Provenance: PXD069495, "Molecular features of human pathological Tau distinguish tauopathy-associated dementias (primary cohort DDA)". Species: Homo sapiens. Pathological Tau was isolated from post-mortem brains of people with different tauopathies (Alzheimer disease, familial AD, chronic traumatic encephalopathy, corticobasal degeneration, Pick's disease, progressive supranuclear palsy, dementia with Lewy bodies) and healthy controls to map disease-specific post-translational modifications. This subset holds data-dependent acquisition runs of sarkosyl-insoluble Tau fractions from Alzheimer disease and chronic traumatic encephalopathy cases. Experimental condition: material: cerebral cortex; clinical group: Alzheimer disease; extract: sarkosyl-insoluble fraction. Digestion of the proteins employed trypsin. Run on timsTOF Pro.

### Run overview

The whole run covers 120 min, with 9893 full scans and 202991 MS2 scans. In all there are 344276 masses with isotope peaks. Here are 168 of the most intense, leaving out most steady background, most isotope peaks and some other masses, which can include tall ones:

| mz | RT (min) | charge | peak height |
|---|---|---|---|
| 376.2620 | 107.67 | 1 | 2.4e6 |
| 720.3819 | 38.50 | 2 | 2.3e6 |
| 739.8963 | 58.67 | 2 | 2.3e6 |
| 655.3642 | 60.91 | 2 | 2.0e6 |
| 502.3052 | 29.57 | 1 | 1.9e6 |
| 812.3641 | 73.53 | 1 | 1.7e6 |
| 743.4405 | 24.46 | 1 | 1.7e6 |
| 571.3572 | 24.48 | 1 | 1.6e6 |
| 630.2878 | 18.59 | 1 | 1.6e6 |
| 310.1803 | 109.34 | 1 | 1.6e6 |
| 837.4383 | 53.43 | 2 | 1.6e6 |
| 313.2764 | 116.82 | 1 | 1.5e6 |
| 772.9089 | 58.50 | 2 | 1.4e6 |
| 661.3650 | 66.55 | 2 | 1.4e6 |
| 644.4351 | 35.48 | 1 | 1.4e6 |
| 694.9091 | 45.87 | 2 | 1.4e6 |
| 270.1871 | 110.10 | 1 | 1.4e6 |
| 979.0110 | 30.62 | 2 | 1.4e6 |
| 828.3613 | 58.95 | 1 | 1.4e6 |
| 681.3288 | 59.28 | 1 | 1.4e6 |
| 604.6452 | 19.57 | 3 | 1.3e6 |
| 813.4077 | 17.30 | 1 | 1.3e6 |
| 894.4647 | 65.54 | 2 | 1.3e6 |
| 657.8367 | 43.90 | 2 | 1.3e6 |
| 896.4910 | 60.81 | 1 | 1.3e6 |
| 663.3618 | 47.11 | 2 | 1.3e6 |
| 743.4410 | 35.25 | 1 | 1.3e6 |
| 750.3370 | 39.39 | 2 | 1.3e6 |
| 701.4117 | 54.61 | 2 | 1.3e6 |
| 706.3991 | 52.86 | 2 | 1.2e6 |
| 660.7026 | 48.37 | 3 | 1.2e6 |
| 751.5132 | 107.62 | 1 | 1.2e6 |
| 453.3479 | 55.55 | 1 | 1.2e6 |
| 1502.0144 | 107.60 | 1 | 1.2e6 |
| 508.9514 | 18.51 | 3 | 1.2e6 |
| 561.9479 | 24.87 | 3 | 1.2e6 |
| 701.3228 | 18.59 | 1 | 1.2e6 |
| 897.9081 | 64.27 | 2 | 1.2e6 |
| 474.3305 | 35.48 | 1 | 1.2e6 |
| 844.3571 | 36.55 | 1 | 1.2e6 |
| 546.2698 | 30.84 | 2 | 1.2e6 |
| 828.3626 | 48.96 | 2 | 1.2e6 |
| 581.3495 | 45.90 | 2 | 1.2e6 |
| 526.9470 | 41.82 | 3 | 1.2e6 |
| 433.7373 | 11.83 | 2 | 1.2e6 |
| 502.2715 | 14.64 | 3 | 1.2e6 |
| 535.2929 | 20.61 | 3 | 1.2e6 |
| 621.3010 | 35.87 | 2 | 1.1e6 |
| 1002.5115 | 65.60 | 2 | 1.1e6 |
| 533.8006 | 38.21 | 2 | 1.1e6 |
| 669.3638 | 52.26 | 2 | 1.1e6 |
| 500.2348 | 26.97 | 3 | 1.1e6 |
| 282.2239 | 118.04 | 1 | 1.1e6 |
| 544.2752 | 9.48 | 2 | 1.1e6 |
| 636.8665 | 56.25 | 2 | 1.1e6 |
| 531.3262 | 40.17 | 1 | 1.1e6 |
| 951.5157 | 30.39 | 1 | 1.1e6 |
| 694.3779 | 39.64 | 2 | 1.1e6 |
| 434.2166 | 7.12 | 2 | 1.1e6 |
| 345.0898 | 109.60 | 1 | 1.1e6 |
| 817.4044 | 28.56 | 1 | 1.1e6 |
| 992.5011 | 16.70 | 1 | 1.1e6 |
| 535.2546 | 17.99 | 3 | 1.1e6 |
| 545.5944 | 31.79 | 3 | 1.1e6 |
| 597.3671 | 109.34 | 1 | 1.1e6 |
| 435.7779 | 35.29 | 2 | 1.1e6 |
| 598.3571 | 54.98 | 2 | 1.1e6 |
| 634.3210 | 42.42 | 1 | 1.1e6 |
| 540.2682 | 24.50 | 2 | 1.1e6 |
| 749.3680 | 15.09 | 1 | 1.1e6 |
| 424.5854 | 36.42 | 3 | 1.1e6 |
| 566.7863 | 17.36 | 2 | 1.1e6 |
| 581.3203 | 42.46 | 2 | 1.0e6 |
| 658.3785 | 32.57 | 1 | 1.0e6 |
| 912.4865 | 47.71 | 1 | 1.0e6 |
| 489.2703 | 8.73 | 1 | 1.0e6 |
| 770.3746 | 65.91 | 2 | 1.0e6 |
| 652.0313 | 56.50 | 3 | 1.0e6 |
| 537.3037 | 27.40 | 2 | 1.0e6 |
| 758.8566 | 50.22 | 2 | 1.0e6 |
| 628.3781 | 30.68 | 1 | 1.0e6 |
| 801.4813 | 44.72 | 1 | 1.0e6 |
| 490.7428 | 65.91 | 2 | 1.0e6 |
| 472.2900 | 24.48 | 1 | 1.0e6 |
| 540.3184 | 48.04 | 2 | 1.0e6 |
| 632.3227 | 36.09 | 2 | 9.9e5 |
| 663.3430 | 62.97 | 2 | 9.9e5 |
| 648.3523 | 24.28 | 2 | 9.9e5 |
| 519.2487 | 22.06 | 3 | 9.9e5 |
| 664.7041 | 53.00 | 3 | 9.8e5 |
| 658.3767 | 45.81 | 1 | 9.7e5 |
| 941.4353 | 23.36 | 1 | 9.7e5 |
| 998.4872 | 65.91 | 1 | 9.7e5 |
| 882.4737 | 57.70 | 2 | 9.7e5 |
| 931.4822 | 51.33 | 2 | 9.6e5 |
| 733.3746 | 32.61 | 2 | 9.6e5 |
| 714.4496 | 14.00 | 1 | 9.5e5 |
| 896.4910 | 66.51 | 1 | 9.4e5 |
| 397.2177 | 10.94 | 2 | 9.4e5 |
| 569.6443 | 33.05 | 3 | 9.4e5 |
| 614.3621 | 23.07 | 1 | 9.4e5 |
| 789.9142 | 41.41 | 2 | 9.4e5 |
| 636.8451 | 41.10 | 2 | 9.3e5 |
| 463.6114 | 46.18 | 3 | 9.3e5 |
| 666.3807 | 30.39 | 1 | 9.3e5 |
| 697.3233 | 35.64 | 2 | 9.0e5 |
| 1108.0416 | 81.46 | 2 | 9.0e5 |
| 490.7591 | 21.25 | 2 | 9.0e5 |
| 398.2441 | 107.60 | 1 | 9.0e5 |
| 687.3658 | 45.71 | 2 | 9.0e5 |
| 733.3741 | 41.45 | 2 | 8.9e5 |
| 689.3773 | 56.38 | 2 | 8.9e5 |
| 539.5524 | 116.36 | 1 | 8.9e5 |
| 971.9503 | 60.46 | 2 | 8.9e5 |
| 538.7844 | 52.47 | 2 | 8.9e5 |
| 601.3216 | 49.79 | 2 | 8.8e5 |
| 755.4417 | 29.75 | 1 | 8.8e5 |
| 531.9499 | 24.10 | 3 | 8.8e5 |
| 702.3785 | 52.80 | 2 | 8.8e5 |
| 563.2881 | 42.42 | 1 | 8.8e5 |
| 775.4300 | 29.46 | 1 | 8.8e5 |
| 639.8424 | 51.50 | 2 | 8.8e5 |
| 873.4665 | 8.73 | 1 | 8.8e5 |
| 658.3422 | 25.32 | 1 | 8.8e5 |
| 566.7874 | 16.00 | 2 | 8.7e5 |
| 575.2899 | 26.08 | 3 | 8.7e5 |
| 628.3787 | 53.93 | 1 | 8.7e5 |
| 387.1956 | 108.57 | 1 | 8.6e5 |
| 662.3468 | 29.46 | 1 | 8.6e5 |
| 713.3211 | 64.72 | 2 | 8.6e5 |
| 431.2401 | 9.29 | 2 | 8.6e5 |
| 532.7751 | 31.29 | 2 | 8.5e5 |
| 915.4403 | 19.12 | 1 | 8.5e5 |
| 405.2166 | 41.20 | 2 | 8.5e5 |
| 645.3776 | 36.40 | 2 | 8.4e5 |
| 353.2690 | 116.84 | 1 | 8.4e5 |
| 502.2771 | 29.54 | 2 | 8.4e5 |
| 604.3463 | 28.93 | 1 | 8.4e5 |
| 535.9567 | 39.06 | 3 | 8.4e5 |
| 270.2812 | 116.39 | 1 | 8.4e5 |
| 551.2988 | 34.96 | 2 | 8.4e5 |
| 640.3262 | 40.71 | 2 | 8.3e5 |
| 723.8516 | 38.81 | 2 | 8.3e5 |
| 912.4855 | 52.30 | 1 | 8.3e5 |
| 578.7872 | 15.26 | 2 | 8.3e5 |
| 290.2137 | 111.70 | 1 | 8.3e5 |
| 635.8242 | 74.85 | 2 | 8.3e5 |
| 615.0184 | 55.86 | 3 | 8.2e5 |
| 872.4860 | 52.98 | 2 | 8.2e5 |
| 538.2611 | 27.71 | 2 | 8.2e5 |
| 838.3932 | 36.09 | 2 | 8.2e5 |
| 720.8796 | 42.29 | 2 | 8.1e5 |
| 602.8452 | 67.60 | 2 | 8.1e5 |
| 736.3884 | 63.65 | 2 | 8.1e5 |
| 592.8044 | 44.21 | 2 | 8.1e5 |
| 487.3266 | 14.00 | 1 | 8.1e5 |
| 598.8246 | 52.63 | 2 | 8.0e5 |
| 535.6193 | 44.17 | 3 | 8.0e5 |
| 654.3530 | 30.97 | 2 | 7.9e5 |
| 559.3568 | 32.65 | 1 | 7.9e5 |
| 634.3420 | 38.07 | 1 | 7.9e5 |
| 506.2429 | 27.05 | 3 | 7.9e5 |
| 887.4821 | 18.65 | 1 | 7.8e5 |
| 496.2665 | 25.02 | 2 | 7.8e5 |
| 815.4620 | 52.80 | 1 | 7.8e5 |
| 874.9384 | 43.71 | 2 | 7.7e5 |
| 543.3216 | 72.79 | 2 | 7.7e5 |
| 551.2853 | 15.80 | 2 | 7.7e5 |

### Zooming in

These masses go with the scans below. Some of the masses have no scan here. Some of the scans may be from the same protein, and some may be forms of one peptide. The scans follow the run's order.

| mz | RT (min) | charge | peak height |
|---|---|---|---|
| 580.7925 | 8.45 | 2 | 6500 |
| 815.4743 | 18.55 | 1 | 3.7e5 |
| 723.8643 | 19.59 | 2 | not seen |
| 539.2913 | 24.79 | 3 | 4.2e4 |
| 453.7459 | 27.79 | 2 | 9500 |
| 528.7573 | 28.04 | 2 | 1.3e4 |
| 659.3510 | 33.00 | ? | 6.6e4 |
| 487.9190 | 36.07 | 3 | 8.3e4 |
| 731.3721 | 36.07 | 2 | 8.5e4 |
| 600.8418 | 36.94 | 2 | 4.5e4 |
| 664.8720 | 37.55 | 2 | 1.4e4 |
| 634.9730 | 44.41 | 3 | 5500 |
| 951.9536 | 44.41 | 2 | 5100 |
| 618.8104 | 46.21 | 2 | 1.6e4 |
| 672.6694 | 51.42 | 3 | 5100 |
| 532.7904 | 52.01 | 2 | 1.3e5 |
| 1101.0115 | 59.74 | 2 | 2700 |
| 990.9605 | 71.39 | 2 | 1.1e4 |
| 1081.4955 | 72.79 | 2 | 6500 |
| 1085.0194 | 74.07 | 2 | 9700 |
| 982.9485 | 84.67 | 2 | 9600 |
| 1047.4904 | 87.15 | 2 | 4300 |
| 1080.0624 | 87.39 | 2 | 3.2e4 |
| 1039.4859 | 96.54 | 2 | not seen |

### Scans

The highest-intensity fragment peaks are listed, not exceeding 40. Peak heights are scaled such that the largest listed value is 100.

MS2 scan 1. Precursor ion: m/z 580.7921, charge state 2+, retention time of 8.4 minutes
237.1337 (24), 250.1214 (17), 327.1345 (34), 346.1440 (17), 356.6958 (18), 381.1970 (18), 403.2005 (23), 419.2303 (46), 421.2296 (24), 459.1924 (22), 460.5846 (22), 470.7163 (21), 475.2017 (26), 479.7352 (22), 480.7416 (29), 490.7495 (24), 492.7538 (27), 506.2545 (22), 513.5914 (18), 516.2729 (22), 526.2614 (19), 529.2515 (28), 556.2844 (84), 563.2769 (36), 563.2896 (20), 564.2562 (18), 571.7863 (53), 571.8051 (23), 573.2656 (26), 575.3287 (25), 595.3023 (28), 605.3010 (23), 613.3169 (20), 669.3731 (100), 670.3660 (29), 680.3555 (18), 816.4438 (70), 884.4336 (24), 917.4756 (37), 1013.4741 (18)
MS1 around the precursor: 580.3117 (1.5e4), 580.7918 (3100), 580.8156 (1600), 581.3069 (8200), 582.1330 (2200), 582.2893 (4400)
Suggested sequence: ENTFIHNTGK (confidence 0.99)
Source protein: Receptor-type tyrosine-protein phosphatase zeta (PTPRZ1, P23471)
Annotation:
m/z 327.1345: b3-H2O
m/z 419.2303: y4
m/z 470.7163: b8-NH3 2+
m/z 516.2729: y9 2+
m/z 556.2844: y5
m/z 571.7863: precursor-H2O 2+
m/z 605.3010: b5
m/z 669.3731: y6
m/z 816.4438: y7
m/z 917.4756: y8

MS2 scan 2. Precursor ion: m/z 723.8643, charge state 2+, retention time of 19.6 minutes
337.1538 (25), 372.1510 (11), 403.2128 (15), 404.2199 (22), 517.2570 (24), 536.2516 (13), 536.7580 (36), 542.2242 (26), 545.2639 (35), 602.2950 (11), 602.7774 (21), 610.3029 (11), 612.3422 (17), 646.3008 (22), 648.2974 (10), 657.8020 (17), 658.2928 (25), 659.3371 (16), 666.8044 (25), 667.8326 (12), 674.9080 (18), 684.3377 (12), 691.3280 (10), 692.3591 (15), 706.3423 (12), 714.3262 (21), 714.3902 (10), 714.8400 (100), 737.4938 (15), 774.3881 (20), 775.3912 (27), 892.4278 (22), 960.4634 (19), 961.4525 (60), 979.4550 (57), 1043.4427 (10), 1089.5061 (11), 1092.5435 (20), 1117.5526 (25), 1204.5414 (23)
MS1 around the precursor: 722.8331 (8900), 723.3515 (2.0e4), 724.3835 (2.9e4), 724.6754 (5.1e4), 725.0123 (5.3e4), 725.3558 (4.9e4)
Suggested sequence: EPQISTTTHYNR (confidence 0.90)
Source protein: Receptor-type tyrosine-protein phosphatase zeta (PTPRZ1, P23471)
Annotation:
m/z 337.1538: b3-H2O
m/z 602.2950: y10-NH3 2+
m/z 659.3371: y11 2+
m/z 714.8400: precursor-H2O 2+
m/z 892.4278: y7
m/z 961.4525: y8-H2O
m/z 979.4550: y8
m/z 1092.5435: y9

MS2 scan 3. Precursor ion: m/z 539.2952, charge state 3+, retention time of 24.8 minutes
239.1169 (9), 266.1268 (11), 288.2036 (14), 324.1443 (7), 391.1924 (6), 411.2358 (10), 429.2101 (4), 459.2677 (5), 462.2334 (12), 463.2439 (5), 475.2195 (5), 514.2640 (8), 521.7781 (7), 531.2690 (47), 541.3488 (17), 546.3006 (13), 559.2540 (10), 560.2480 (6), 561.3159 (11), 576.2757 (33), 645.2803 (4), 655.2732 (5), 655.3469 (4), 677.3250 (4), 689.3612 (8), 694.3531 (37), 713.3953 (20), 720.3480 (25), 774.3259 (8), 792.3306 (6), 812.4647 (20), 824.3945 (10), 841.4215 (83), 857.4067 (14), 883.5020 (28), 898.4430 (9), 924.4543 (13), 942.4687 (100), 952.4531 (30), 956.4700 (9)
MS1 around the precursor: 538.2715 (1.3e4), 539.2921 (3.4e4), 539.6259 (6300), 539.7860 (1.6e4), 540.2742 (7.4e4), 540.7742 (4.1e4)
Suggested sequence: HAVGPVVVHC(+71.04)SAGVGR (confidence 0.90)
Source protein: Receptor-type tyrosine-protein phosphatase zeta (PTPRZ1, P23471)
Annotation:
m/z 429.2101: y8 2+
m/z 459.2677: y5
m/z 546.3006: y6
m/z 561.3159: b6
m/z 720.3480: y7
m/z 857.4067: y8
m/z 956.4700: y9

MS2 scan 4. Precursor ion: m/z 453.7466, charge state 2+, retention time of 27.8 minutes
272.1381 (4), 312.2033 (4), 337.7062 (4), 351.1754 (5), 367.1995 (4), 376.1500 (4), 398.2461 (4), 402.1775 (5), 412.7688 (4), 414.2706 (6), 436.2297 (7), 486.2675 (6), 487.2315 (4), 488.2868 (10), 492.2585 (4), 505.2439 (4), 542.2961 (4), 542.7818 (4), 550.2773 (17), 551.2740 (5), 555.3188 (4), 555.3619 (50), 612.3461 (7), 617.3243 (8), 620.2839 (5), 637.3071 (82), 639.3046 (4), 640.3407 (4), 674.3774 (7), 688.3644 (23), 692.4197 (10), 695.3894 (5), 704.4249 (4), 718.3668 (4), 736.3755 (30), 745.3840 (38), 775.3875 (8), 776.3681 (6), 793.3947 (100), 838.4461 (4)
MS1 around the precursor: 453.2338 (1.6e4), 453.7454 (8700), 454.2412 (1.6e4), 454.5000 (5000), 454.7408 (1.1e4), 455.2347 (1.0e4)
Suggested sequence: IGVSNFNR (confidence 0.95)
Source protein: Aldo-keto reductase family 1 member C1 (AKR1C1, Q04828) (or a close relative)
Annotation:
m/z 272.1381: y2-NH3
m/z 436.2297: y3
m/z 550.2773: y4
m/z 620.2839: y5-NH3
m/z 637.3071: y5
m/z 718.3668: y6-H2O
m/z 736.3755: y6
m/z 775.3875: y7-H2O
m/z 776.3681: y7-NH3
m/z 793.3947: y7

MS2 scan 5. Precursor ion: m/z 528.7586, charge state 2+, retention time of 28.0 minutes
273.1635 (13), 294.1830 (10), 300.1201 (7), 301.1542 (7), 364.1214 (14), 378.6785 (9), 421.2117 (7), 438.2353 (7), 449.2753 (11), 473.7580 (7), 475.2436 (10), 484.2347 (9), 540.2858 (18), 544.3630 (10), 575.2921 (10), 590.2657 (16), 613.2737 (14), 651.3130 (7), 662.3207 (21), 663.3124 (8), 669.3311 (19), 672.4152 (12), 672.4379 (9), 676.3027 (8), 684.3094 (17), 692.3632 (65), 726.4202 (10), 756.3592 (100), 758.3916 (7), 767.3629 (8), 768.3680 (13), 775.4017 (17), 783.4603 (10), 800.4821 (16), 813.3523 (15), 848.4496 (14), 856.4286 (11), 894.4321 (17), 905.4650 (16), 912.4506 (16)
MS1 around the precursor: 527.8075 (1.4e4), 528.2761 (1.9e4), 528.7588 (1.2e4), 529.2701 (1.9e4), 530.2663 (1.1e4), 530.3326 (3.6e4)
Suggested sequence: SGGVSEM(+15.99)VFK (confidence 0.99)
Source protein: Receptor-type tyrosine-protein phosphatase zeta (PTPRZ1, P23471)
Annotation:
m/z 294.1830: y2
m/z 301.1542: b4
m/z 378.6785: y6 2+
m/z 540.2858: y4
m/z 651.3130: y5-H2O
m/z 669.3311: y5
m/z 692.3632: y6-CH4SO
m/z 756.3592: y6
m/z 848.4496: y8-CH4SO
m/z 894.4321: y8-H2O
m/z 912.4506: y8

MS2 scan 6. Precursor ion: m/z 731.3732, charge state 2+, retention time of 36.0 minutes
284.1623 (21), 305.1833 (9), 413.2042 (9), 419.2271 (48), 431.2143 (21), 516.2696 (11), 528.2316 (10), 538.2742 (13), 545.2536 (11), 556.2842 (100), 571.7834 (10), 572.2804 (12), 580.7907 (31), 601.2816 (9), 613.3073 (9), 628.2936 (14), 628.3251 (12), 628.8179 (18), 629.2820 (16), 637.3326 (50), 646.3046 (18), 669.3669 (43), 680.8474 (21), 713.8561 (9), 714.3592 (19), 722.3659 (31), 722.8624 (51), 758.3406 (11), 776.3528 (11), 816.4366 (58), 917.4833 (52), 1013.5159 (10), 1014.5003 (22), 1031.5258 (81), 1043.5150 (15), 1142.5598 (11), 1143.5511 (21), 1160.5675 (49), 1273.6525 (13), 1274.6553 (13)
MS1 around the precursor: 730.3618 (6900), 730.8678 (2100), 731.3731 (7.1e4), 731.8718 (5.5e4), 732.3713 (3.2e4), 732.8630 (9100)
Compared with scan 1, this peptide measures about 301.16 Da heavier. Shared peaks include that scan's y4, y5, y6, y7, y8 and y9 2+.
Suggested sequence: TSLENTFIHNTGK (confidence 0.99)
Source protein: Receptor-type tyrosine-protein phosphatase zeta (PTPRZ1, P23471)
Annotation:
m/z 284.1623: b3-H2O
m/z 305.1833: y3
m/z 413.2042: b4-H2O
m/z 419.2271: y4
m/z 431.2143: b4
m/z 516.2696: y9 2+
m/z 528.2316: b5-NH3
m/z 538.2742: y5-H2O
m/z 545.2536: b5
m/z 556.2842: y5
m/z 571.7834: y10-H2O 2+
m/z 572.2804: y10-NH3 2+
m/z 580.7907: y10 2+
m/z 628.2936: b6-H2O
m/z 628.3251: y11-H2O 2+
m/z 628.8179: y11-NH3 2+
m/z 629.2820: b6-NH3
m/z 637.3326: y11 2+
m/z 646.3046: b6
m/z 669.3669: y6
m/z 680.8474: y12 2+
m/z 722.3659: precursor-H2O 2+
m/z 722.8624: precursor-NH3 2+
m/z 776.3528: b7-NH3
m/z 816.4366: y7
m/z 917.4833: y8
m/z 1013.5159: y9-H2O
m/z 1014.5003: y9-NH3
m/z 1031.5258: y9
m/z 1043.5150: b9
m/z 1142.5598: y10-H2O
m/z 1143.5511: y10-NH3
m/z 1160.5675: y10
m/z 1273.6525: y11
m/z 1274.6553: y11 13C

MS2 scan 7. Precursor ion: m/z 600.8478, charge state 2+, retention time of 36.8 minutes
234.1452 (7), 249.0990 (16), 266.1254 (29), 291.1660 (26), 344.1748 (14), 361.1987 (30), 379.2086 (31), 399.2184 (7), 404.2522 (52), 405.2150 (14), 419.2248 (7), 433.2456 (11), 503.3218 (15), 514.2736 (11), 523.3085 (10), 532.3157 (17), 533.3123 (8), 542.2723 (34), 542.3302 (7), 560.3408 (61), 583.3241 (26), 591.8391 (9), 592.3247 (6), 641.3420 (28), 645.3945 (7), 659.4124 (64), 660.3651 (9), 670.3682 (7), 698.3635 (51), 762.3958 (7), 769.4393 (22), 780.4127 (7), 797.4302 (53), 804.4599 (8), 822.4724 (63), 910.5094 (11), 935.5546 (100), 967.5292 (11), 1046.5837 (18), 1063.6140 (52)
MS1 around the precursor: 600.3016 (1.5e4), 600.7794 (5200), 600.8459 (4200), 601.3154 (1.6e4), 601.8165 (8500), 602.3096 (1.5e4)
Suggested sequence: HQLYVGVLGSK (confidence 0.99)
Source protein: N(G),N(G)-dimethylarginine dimethylaminohydrolase 1 (DDAH1, O94760)
Annotation:
m/z 234.1452: y2
m/z 249.0990: b2-NH3
m/z 266.1254: b2
m/z 291.1660: y3
m/z 361.1987: b3-H2O
m/z 379.2086: b3
m/z 399.2184: b7 2+
m/z 404.2522: y4
m/z 405.2150: internal-QLY
m/z 433.2456: internal-LYVG
m/z 503.3218: y5
m/z 514.2736: a4
m/z 523.3085: y10-H2O 2+
m/z 532.3157: y10 2+
m/z 542.2723: b4
m/z 542.3302: y6-H2O
m/z 560.3408: y6
m/z 591.8391: precursor-H2O 2+
m/z 592.3247: precursor-NH3 2+
m/z 641.3420: b5
m/z 659.4124: y7
m/z 670.3682: a6
m/z 698.3635: b6
m/z 769.4393: a7
m/z 780.4127: b7-NH3
m/z 797.4302: b7
m/z 804.4599: y8-H2O
m/z 822.4724: y8
m/z 910.5094: b8
m/z 935.5546: y9
m/z 967.5292: b9
m/z 1046.5837: y10-NH3
m/z 1063.6140: y10

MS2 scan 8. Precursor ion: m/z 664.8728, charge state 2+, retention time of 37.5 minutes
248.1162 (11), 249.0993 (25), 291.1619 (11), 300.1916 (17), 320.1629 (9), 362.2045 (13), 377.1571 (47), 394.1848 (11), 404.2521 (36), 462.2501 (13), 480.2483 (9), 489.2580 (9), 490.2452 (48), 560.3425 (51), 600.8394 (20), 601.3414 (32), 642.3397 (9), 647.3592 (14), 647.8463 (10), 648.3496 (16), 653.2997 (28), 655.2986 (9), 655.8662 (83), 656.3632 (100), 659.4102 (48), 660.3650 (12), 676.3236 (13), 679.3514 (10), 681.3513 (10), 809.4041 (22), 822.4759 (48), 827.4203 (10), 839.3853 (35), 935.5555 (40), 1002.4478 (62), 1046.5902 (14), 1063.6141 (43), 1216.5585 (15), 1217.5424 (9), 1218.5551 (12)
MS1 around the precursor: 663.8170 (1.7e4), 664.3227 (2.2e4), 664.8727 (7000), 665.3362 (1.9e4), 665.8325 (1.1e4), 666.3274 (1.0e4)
Compared with scan 7, this peptide measures about 128.05 Da heavier. Recurring here: scan 7's y3, y4, y6, y7, y8, y9 and y10. Moved by the same mass: that scan's b2 to 394.1848 (b3 here).
Suggested sequence: QHQLYVGVLGSK (confidence 0.99)
Source protein: N(G),N(G)-dimethylarginine dimethylaminohydrolase 1 (DDAH1, O94760)
Annotation:
m/z 248.1162: b2-H2O
m/z 249.0993: b2-NH3
m/z 291.1619: y3
m/z 320.1629: internal-YVG
m/z 377.1571: b3-NH3
m/z 394.1848: b3
m/z 404.2521: y4
m/z 489.2580: b4-H2O
m/z 490.2452: b4-NH3
m/z 560.3425: y6
m/z 600.8394: y11 2+
m/z 653.2997: b5-NH3
m/z 655.8662: precursor-H2O 2+
m/z 656.3632: precursor-NH3 2+
m/z 659.4102: y7
m/z 809.4041: b7-NH3
m/z 822.4759: y8
m/z 935.5555: y9
m/z 1046.5902: y10-NH3
m/z 1063.6141: y10

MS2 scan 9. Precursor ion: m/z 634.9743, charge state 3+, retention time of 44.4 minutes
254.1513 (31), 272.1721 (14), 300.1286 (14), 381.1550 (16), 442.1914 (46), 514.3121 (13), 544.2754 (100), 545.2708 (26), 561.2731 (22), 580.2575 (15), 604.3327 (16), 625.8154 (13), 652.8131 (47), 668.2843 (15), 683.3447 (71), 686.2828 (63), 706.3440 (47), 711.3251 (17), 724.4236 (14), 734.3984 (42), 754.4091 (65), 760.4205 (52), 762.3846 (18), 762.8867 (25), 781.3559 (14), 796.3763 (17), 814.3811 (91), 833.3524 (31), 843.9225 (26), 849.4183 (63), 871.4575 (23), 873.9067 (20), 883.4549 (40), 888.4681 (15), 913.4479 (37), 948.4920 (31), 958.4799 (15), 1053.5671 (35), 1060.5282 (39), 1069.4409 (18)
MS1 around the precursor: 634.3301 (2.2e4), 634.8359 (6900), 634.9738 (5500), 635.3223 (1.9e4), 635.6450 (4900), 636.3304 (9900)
Suggested sequence: TDYINANYVDGYNRPK (confidence 0.90)
Source protein: Receptor-type tyrosine-protein phosphatase zeta (PTPRZ1, P23471)
Annotation:
m/z 514.3121: y4
m/z 734.3984: y6
m/z 762.3846: y13 2+
m/z 762.8867: y13 2+ 13C
m/z 843.9225: y14 2+
m/z 849.4183: y7
m/z 948.4920: y8

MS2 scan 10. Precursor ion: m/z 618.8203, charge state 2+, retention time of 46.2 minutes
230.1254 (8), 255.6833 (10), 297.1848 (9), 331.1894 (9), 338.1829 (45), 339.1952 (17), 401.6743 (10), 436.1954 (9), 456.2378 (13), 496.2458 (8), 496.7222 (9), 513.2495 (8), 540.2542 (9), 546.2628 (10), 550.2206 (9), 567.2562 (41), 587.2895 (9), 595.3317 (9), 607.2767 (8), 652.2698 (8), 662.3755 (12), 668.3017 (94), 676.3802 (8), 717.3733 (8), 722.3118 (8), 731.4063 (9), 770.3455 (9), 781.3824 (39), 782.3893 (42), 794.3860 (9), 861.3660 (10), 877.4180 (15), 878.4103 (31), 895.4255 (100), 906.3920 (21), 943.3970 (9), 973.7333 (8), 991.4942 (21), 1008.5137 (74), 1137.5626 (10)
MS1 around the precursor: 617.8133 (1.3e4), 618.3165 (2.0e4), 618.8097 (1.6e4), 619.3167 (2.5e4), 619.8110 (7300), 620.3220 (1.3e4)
Suggested sequence: VEINLTNDYR (confidence 0.99)
Source protein: Receptor-type tyrosine-protein phosphatase zeta (PTPRZ1, P23471)
Annotation:
m/z 338.1829: y2
m/z 456.2378: b4
m/z 496.2458: y8-NH3 2+
m/z 550.2206: y4-NH3
m/z 567.2562: y4
m/z 668.3017: y5
m/z 781.3824: y6
m/z 877.4180: y7-H2O
m/z 878.4103: y7-NH3
m/z 895.4255: y7
m/z 991.4942: y8-NH3
m/z 1008.5137: y8
m/z 1137.5626: y9

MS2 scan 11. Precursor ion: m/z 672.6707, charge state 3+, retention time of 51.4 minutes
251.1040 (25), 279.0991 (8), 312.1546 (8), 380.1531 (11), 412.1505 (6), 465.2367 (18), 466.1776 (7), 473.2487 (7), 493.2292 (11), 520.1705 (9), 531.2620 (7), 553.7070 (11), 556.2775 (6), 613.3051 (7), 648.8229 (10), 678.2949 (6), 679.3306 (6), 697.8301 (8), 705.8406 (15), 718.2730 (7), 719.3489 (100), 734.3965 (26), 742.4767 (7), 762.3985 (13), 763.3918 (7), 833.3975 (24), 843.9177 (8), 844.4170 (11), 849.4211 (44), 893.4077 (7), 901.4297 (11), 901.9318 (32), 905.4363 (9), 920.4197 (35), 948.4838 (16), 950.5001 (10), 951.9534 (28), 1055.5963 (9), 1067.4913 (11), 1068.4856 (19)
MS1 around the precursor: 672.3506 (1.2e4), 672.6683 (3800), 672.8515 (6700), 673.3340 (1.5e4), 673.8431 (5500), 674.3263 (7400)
Relative to scan 9, this peptide measures about 113.09 Da heavier. Shared peaks include scan 9's y6, y7, y8 and y14 2+.
Suggested sequence: LTDYINANYVDGYNRPK (confidence 0.99)
Source protein: Receptor-type tyrosine-protein phosphatase zeta (PTPRZ1, P23471)
Annotation:
m/z 312.1546: b3-H2O
m/z 465.2367: a4
m/z 493.2292: b4
m/z 556.2775: y9 2+
m/z 613.3051: y10 2+
m/z 648.8229: y11 2+
m/z 705.8406: y12 2+
m/z 734.3965: y6
m/z 843.9177: y14 2+
m/z 844.4170: y14 2+ 13C
m/z 849.4211: y7
m/z 901.4297: y15 2+
m/z 905.4363: b8
m/z 948.4838: y8
m/z 951.9534: y16 2+
m/z 1068.4856: b9

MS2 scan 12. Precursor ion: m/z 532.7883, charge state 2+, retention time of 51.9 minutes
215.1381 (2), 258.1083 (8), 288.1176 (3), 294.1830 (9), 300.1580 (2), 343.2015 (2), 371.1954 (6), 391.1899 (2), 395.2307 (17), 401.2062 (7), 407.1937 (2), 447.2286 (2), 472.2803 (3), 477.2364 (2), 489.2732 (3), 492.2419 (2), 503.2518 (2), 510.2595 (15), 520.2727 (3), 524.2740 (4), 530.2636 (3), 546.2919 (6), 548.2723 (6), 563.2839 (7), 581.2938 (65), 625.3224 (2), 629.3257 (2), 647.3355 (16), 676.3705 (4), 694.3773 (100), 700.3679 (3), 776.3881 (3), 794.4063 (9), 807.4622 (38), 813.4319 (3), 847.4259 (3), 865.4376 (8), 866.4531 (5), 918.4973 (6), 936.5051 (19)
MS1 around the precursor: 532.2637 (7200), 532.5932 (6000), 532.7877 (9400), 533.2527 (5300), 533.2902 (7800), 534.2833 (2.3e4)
Suggested sequence: GAEILADTFK (confidence 0.99)
Source protein: N(G),N(G)-dimethylarginine dimethylaminohydrolase 1 (DDAH1, O94760)
Annotation:
m/z 258.1083: b3
m/z 288.1176: internal-ADT
m/z 294.1830: y2
m/z 300.1580: internal-LAD
m/z 371.1954: b4
m/z 395.2307: y3
m/z 401.2062: internal-LADT
m/z 492.2419: y4-H2O
m/z 510.2595: y4
m/z 524.2740: precursor-NH3 2+
m/z 563.2839: y5-H2O
m/z 581.2938: y5
m/z 676.3705: y6-H2O
m/z 694.3773: y6
m/z 807.4622: y7
m/z 918.4973: y8-H2O
m/z 936.5051: y8

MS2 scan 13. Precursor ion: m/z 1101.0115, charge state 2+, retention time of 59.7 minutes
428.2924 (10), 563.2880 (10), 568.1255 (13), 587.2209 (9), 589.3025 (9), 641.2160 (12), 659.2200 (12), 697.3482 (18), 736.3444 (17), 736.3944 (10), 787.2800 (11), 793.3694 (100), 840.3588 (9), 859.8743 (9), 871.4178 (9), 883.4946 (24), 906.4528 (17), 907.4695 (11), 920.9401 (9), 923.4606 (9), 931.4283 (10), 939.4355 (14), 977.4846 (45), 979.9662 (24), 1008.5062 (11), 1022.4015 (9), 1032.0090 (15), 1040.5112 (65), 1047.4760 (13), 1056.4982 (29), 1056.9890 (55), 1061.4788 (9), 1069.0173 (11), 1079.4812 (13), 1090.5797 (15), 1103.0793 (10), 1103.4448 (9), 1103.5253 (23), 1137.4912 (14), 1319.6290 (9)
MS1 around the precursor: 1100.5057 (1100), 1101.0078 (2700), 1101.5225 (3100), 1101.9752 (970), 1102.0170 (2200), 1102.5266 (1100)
Suggested sequence: SFC(+71.04)SM(+31.99)AGPNLIAIGSSESAQK (confidence 0.40)
Source protein: N(G),N(G)-dimethylarginine dimethylaminohydrolase 1 (DDAH1, O94760), if the peptide is right
Annotation:
m/z 641.2160: b5-H2O
m/z 659.2200: b5
m/z 736.3444: y7
m/z 736.3944: y15 2+
m/z 787.2800: b7
m/z 793.3694: y8
m/z 906.4528: y9
m/z 977.4846: y10
m/z 1090.5797: y11

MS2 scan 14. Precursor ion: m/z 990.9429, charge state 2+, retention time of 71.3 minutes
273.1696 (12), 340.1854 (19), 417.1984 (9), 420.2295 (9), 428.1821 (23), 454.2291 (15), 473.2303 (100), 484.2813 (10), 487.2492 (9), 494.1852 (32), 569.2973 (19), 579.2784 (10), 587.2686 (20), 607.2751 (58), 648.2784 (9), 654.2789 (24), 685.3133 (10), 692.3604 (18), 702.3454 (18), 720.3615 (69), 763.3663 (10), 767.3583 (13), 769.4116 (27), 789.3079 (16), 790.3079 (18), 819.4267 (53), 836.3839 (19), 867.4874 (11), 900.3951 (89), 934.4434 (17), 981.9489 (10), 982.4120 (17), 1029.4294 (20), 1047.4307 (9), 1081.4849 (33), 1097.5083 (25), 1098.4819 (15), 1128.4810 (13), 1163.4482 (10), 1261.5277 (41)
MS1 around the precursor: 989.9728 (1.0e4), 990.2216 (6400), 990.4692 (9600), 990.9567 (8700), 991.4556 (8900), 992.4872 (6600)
Suggested sequence: YSDQLIVDM(+15.99)PTDNPELD (confidence 0.99)
Source protein: Receptor-type tyrosine-protein phosphatase zeta (PTPRZ1, P23471)
Annotation:
m/z 340.1854: internal-PEL
m/z 454.2291: internal-NPEL
m/z 473.2303: y4
m/z 494.1852: b4
m/z 579.2784: a5
m/z 587.2686: y5
m/z 607.2751: b5
m/z 654.2789: internal-PTDNPE
m/z 692.3604: a6
m/z 702.3454: b6-H2O
m/z 720.3615: b6
m/z 819.4267: b7
m/z 900.3951: y8
m/z 934.4434: b8
m/z 981.9489: precursor-H2O 2+
m/z 982.4120: precursor-NH3 2+
m/z 1029.4294: y9-H2O
m/z 1047.4307: y9
m/z 1081.4849: b9
m/z 1261.5277: y11

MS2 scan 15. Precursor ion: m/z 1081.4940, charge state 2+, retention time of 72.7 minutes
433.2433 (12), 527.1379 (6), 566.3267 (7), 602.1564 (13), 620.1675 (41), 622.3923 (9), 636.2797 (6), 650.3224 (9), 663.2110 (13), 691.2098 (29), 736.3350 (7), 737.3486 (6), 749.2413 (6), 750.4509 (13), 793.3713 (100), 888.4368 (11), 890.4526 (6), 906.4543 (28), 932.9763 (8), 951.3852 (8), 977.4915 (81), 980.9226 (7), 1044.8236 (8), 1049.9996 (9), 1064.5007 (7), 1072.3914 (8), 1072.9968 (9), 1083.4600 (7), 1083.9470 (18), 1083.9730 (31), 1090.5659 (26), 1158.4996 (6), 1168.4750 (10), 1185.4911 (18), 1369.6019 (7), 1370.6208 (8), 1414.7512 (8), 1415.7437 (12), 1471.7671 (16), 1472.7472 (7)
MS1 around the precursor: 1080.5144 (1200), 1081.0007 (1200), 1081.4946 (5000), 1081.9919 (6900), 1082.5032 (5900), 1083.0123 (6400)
Suggested sequence: SFC(+47.98)SM(+15.99)AGPNLIAIGSSESAQK (confidence 0.35)
Source protein: N(G),N(G)-dimethylarginine dimethylaminohydrolase 1 (DDAH1, O94760), if the peptide is right
Annotation:
m/z 433.2433: y4
m/z 602.1564: b5-H2O
m/z 620.1675: b5
m/z 622.3923: internal-PNLIAI
m/z 663.2110: a6
m/z 691.2098: b6
m/z 736.3350: y7
m/z 793.3713: y8
m/z 888.4368: y9-H2O
m/z 906.4543: y9
m/z 977.4915: y10
m/z 1072.3914: b10
m/z 1072.9968: precursor-NH3 2+
m/z 1090.5659: y11
m/z 1168.4750: b11-NH3
m/z 1185.4911: b11
m/z 1369.6019: b13
m/z 1414.7512: y14
m/z 1415.7437: y14 13C
m/z 1471.7671: y15

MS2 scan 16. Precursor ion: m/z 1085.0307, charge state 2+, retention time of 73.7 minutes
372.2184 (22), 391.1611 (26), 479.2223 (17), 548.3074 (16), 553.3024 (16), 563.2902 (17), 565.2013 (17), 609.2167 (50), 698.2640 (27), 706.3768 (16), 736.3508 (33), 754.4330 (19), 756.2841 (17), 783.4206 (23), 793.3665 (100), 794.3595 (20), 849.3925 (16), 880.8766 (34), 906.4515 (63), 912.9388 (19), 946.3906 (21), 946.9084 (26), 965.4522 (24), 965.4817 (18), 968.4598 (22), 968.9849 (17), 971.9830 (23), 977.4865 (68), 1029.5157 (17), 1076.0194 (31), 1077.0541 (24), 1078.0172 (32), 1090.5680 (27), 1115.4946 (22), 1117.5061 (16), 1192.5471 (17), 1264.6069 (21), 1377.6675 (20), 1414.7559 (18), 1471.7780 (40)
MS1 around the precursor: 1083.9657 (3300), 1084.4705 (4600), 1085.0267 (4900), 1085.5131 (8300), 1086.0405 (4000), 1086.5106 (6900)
Suggested sequence: SFC(+71.04)SMAGPNLIAIGSSESAQK (confidence 0.90)
Source protein: N(G),N(G)-dimethylarginine dimethylaminohydrolase 1 (DDAH1, O94760)
Annotation:
m/z 609.2167: b5-H2O
m/z 698.2640: b6
m/z 736.3508: y7
m/z 793.3665: y8
m/z 906.4515: y9
m/z 977.4865: y10
m/z 1076.0194: precursor-H2O 2+
m/z 1090.5680: y11
m/z 1192.5471: b11
m/z 1414.7559: y14
m/z 1471.7780: y15

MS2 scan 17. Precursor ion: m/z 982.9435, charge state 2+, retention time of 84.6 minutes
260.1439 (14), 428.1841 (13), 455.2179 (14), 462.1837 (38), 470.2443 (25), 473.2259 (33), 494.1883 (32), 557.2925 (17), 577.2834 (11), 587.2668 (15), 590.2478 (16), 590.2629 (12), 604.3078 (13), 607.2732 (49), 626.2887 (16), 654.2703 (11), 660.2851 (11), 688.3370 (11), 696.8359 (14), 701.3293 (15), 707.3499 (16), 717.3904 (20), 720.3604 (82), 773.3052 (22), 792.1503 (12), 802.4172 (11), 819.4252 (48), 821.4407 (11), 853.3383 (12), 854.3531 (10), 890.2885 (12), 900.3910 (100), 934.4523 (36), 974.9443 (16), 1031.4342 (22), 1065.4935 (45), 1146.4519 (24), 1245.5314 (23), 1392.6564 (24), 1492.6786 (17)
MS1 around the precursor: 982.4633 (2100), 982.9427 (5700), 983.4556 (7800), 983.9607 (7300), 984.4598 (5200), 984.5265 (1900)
Against scan 14, the neutral mass is about 16.00 Da lighter. The peaks in common include scan 14's b4, b5, b6, b7, b8, y4, y5 and y8. Moved by the same mass: scan 14's b9 to 1065.4935, y9 to 1031.4342, y11 to 1245.5314.
Suggested sequence: YSDQLIVDMPTDNPELD (confidence 0.99)
Source protein: Receptor-type tyrosine-protein phosphatase zeta (PTPRZ1, P23471)
Annotation:
m/z 455.2179: y4-H2O
m/z 473.2259: y4
m/z 494.1883: b4
m/z 587.2668: y5
m/z 590.2478: b5-NH3
m/z 607.2732: b5
m/z 654.2703: internal-PTDNPE
m/z 720.3604: b6
m/z 819.4252: b7
m/z 900.3910: y8
m/z 934.4523: b8
m/z 1031.4342: y9
m/z 1065.4935: b9
m/z 1245.5314: y11

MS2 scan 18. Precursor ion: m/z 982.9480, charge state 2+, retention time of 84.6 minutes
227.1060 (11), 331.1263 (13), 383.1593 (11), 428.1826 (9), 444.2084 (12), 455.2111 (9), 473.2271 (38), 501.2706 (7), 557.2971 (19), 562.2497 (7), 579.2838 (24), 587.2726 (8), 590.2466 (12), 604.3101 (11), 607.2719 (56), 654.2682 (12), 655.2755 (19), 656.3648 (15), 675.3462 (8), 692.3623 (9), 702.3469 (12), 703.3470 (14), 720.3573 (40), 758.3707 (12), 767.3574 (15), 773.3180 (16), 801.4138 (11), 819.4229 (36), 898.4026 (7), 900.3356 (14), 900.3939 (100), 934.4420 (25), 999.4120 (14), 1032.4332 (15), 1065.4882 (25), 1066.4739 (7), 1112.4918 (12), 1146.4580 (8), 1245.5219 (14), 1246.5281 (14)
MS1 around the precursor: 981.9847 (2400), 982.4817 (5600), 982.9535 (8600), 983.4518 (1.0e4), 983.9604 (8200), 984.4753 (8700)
Same precursor as scan 17 and at about the same time. Recurring here: scan 17's b6, b7, b8, b9, y4, y5, y8 and y11.
Suggested sequence: YSDQLIVDMPTDNPELD (confidence 0.90)
Source protein: Receptor-type tyrosine-protein phosphatase zeta (PTPRZ1, P23471)
Annotation:
m/z 331.1263: internal-SDQ
m/z 444.2084: internal-SDQL
m/z 455.2111: y4-H2O
m/z 473.2271: y4
m/z 587.2726: y5
m/z 590.2466: b5-NH3
m/z 607.2719: b5
m/z 654.2682: internal-PTDNPE
m/z 692.3623: a6
m/z 702.3469: b6-H2O
m/z 720.3573: b6
m/z 801.4138: b7-H2O
m/z 819.4229: b7
m/z 900.3939: y8
m/z 934.4420: b8
m/z 1065.4882: b9
m/z 1146.4580: y10
m/z 1245.5219: y11
m/z 1246.5281: y11 13C

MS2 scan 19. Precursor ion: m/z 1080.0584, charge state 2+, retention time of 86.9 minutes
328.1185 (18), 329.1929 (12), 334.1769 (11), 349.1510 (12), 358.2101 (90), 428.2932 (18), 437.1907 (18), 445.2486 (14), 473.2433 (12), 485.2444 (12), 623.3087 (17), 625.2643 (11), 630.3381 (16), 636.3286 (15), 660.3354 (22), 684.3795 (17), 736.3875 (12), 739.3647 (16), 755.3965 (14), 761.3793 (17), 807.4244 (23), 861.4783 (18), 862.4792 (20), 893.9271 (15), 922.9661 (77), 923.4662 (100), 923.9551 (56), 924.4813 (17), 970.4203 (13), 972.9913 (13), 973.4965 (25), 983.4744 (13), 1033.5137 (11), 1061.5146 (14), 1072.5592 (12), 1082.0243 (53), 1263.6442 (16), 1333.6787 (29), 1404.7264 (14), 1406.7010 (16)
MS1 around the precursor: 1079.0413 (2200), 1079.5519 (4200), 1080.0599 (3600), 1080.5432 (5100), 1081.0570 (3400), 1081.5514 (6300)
Suggested sequence: LTVPDDIAAN(+0.98)C(+71.04)IYLNIPNK (confidence 0.35); alternatively LTVPDDIAANC(+71.04)IYLN(+0.98)IPNK (confidence 0.30); alternatively LTVPDDIAANC(+71.04)IYLNIPNK via the M+1 peak (confidence 0.10)
Source protein: N(G),N(G)-dimethylarginine dimethylaminohydrolase 1 (DDAH1, O94760), if the peptide is right
Annotation, taking the likeliest candidate:
m/z 358.2101: y3
m/z 623.3087: b6-H2O
m/z 736.3875: b7-H2O
m/z 807.4244: b8-H2O
m/z 861.4783: y7
m/z 862.4792: y7 13C
m/z 923.4662: y16 2+
m/z 972.9913: y17 2+
m/z 973.4965: y17 2+ 13C
m/z 1263.6442: y10

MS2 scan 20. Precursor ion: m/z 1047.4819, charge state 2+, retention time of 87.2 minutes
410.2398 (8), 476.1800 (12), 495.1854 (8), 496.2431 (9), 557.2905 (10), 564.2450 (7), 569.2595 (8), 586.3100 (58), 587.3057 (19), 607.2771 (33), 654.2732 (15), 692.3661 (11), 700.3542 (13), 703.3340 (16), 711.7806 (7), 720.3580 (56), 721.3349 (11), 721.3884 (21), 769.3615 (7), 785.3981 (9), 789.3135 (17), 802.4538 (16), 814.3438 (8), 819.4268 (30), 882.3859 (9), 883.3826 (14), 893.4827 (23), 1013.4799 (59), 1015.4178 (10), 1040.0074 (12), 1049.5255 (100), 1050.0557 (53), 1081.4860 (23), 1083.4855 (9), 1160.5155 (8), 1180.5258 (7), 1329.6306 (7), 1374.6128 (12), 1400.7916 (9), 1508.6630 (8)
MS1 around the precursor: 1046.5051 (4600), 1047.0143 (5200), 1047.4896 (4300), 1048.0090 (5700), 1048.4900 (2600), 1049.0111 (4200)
Compared with scan 14, this peptide measures about 113.08 Da heavier. Recurring here: scan 14's b5, b6, b7 and b9. Moved by the same mass: that scan's y4 to 586.3100 (y5 here), y5 to 700.3542 (y6 here), y8 to 1013.4799 (y9 here), y9 to 1160.5155 (y10 here), y11 to 1374.6128 (y12 here).
Suggested sequence: YSDQLIVDM(+15.99)PTDNPELDL (confidence 0.90)
Source protein: Receptor-type tyrosine-protein phosphatase zeta (PTPRZ1, P23471)
Annotation:
m/z 476.1800: b4-H2O
m/z 586.3100: y5
m/z 607.2771: b5
m/z 654.2732: internal-PTDNPE
m/z 692.3661: a6
m/z 700.3542: y6
m/z 703.3340: b6-NH3
m/z 720.3580: b6
m/z 819.4268: b7
m/z 1013.4799: y9
m/z 1081.4860: b9
m/z 1160.5155: y10
m/z 1374.6128: y12
m/z 1508.6630: b13

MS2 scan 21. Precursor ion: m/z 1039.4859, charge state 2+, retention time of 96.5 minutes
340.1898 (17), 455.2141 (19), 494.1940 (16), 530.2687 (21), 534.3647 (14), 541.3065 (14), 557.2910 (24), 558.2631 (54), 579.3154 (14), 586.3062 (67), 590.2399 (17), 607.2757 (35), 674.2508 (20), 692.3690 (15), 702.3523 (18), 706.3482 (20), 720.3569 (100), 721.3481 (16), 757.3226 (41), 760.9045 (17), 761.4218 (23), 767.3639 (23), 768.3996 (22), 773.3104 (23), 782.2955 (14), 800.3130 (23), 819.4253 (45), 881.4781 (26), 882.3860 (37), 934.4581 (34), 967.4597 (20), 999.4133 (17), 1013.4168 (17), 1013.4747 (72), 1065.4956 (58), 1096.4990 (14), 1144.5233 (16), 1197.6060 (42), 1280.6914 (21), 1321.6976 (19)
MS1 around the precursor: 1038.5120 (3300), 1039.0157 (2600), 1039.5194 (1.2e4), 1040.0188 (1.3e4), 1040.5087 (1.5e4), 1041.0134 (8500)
Relative to scan 20, this peptide measures about 15.99 Da lighter. The peaks in common include scan 20's b5, b6, b7, y5 and y9. Moved by the same mass: that scan's b9 to 1065.4956, y10 to 1144.5233.
Suggested sequence: YSDQLIVDMPTDNPELDL (confidence 0.90)
Source protein: Receptor-type tyrosine-protein phosphatase zeta (PTPRZ1, P23471)
Annotation:
m/z 340.1898: internal-PEL
m/z 455.2141: internal-PELD
m/z 494.1940: b4
m/z 586.3062: y5
m/z 590.2399: b5-NH3
m/z 607.2757: b5
m/z 702.3523: b6-H2O
m/z 720.3569: b6
m/z 819.4253: b7
m/z 934.4581: b8
m/z 1013.4747: y9
m/z 1065.4956: b9
m/z 1144.5233: y10

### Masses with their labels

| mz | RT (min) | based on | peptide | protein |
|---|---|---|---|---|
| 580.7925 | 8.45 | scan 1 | ENTFIHNTGK | PTPRZ1 |
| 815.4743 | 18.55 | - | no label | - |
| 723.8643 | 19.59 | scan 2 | EPQISTTTHYNR | PTPRZ1 |
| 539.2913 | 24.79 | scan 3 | HAVGPVVVHC(+71.04)SAGVGR | PTPRZ1 |
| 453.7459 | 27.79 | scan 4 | IGVSNFNR | AKR1C1 (or a close relative) |
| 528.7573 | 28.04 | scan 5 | SGGVSEM(+15.99)VFK | PTPRZ1 |
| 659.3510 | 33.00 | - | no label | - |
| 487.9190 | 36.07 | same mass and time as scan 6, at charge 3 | TSLENTFIHNTGK | PTPRZ1 |
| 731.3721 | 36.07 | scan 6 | TSLENTFIHNTGK | PTPRZ1 |
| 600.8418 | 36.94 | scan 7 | HQLYVGVLGSK | DDAH1 |
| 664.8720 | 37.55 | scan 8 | QHQLYVGVLGSK | DDAH1 |
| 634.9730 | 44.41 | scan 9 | TDYINANYVDGYNRPK | PTPRZ1 |
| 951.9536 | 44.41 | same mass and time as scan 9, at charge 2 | TDYINANYVDGYNRPK | PTPRZ1 |
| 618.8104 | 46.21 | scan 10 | VEINLTNDYR | PTPRZ1 |
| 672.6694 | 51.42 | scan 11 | LTDYINANYVDGYNRPK | PTPRZ1 |
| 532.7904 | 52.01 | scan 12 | GAEILADTFK | DDAH1 |
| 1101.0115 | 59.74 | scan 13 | SFC(+71.04)SM(+31.99)AGPNLIAIGSSESAQK (only a guess) | DDAH1, if the peptide is right |
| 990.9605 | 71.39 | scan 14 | YSDQLIVDM(+15.99)PTDNPELD | PTPRZ1 |
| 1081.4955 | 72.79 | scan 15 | SFC(+47.98)SM(+15.99)AGPNLIAIGSSESAQK (only a guess) | DDAH1, if the peptide is right |
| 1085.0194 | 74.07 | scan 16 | SFC(+71.04)SMAGPNLIAIGSSESAQK | DDAH1 |
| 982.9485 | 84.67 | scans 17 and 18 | YSDQLIVDMPTDNPELD | PTPRZ1 |
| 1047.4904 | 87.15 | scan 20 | YSDQLIVDM(+15.99)PTDNPELDL | PTPRZ1 |
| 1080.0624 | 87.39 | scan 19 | LTVPDDIAAN(+0.98)C(+71.04)IYLNIPNK (only a guess) | DDAH1, if the peptide is right |
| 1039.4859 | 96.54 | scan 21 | YSDQLIVDMPTDNPELDL | PTPRZ1 |

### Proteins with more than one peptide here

- Scans 1, 2, 3, 5, 6, 9, 10, 11, 14, 17, 18, 20 and 21: 10 peptides of Receptor-type tyrosine-protein phosphatase zeta (PTPRZ1, P23471). These scans cover residues 88-100, 102-111, 113-122, 400-417, 458-469, 1779-1795 and 1924-1939 of its 2315 residues.
- Scans 7, 8, 12 and 16: 4 peptides of N(G),N(G)-dimethylarginine dimethylaminohydrolase 1 (DDAH1, O94760). These scans cover residues 46-57, 150-159 and 176-196 of its 285 residues. Scans 13, 15 and 19 may belong here too.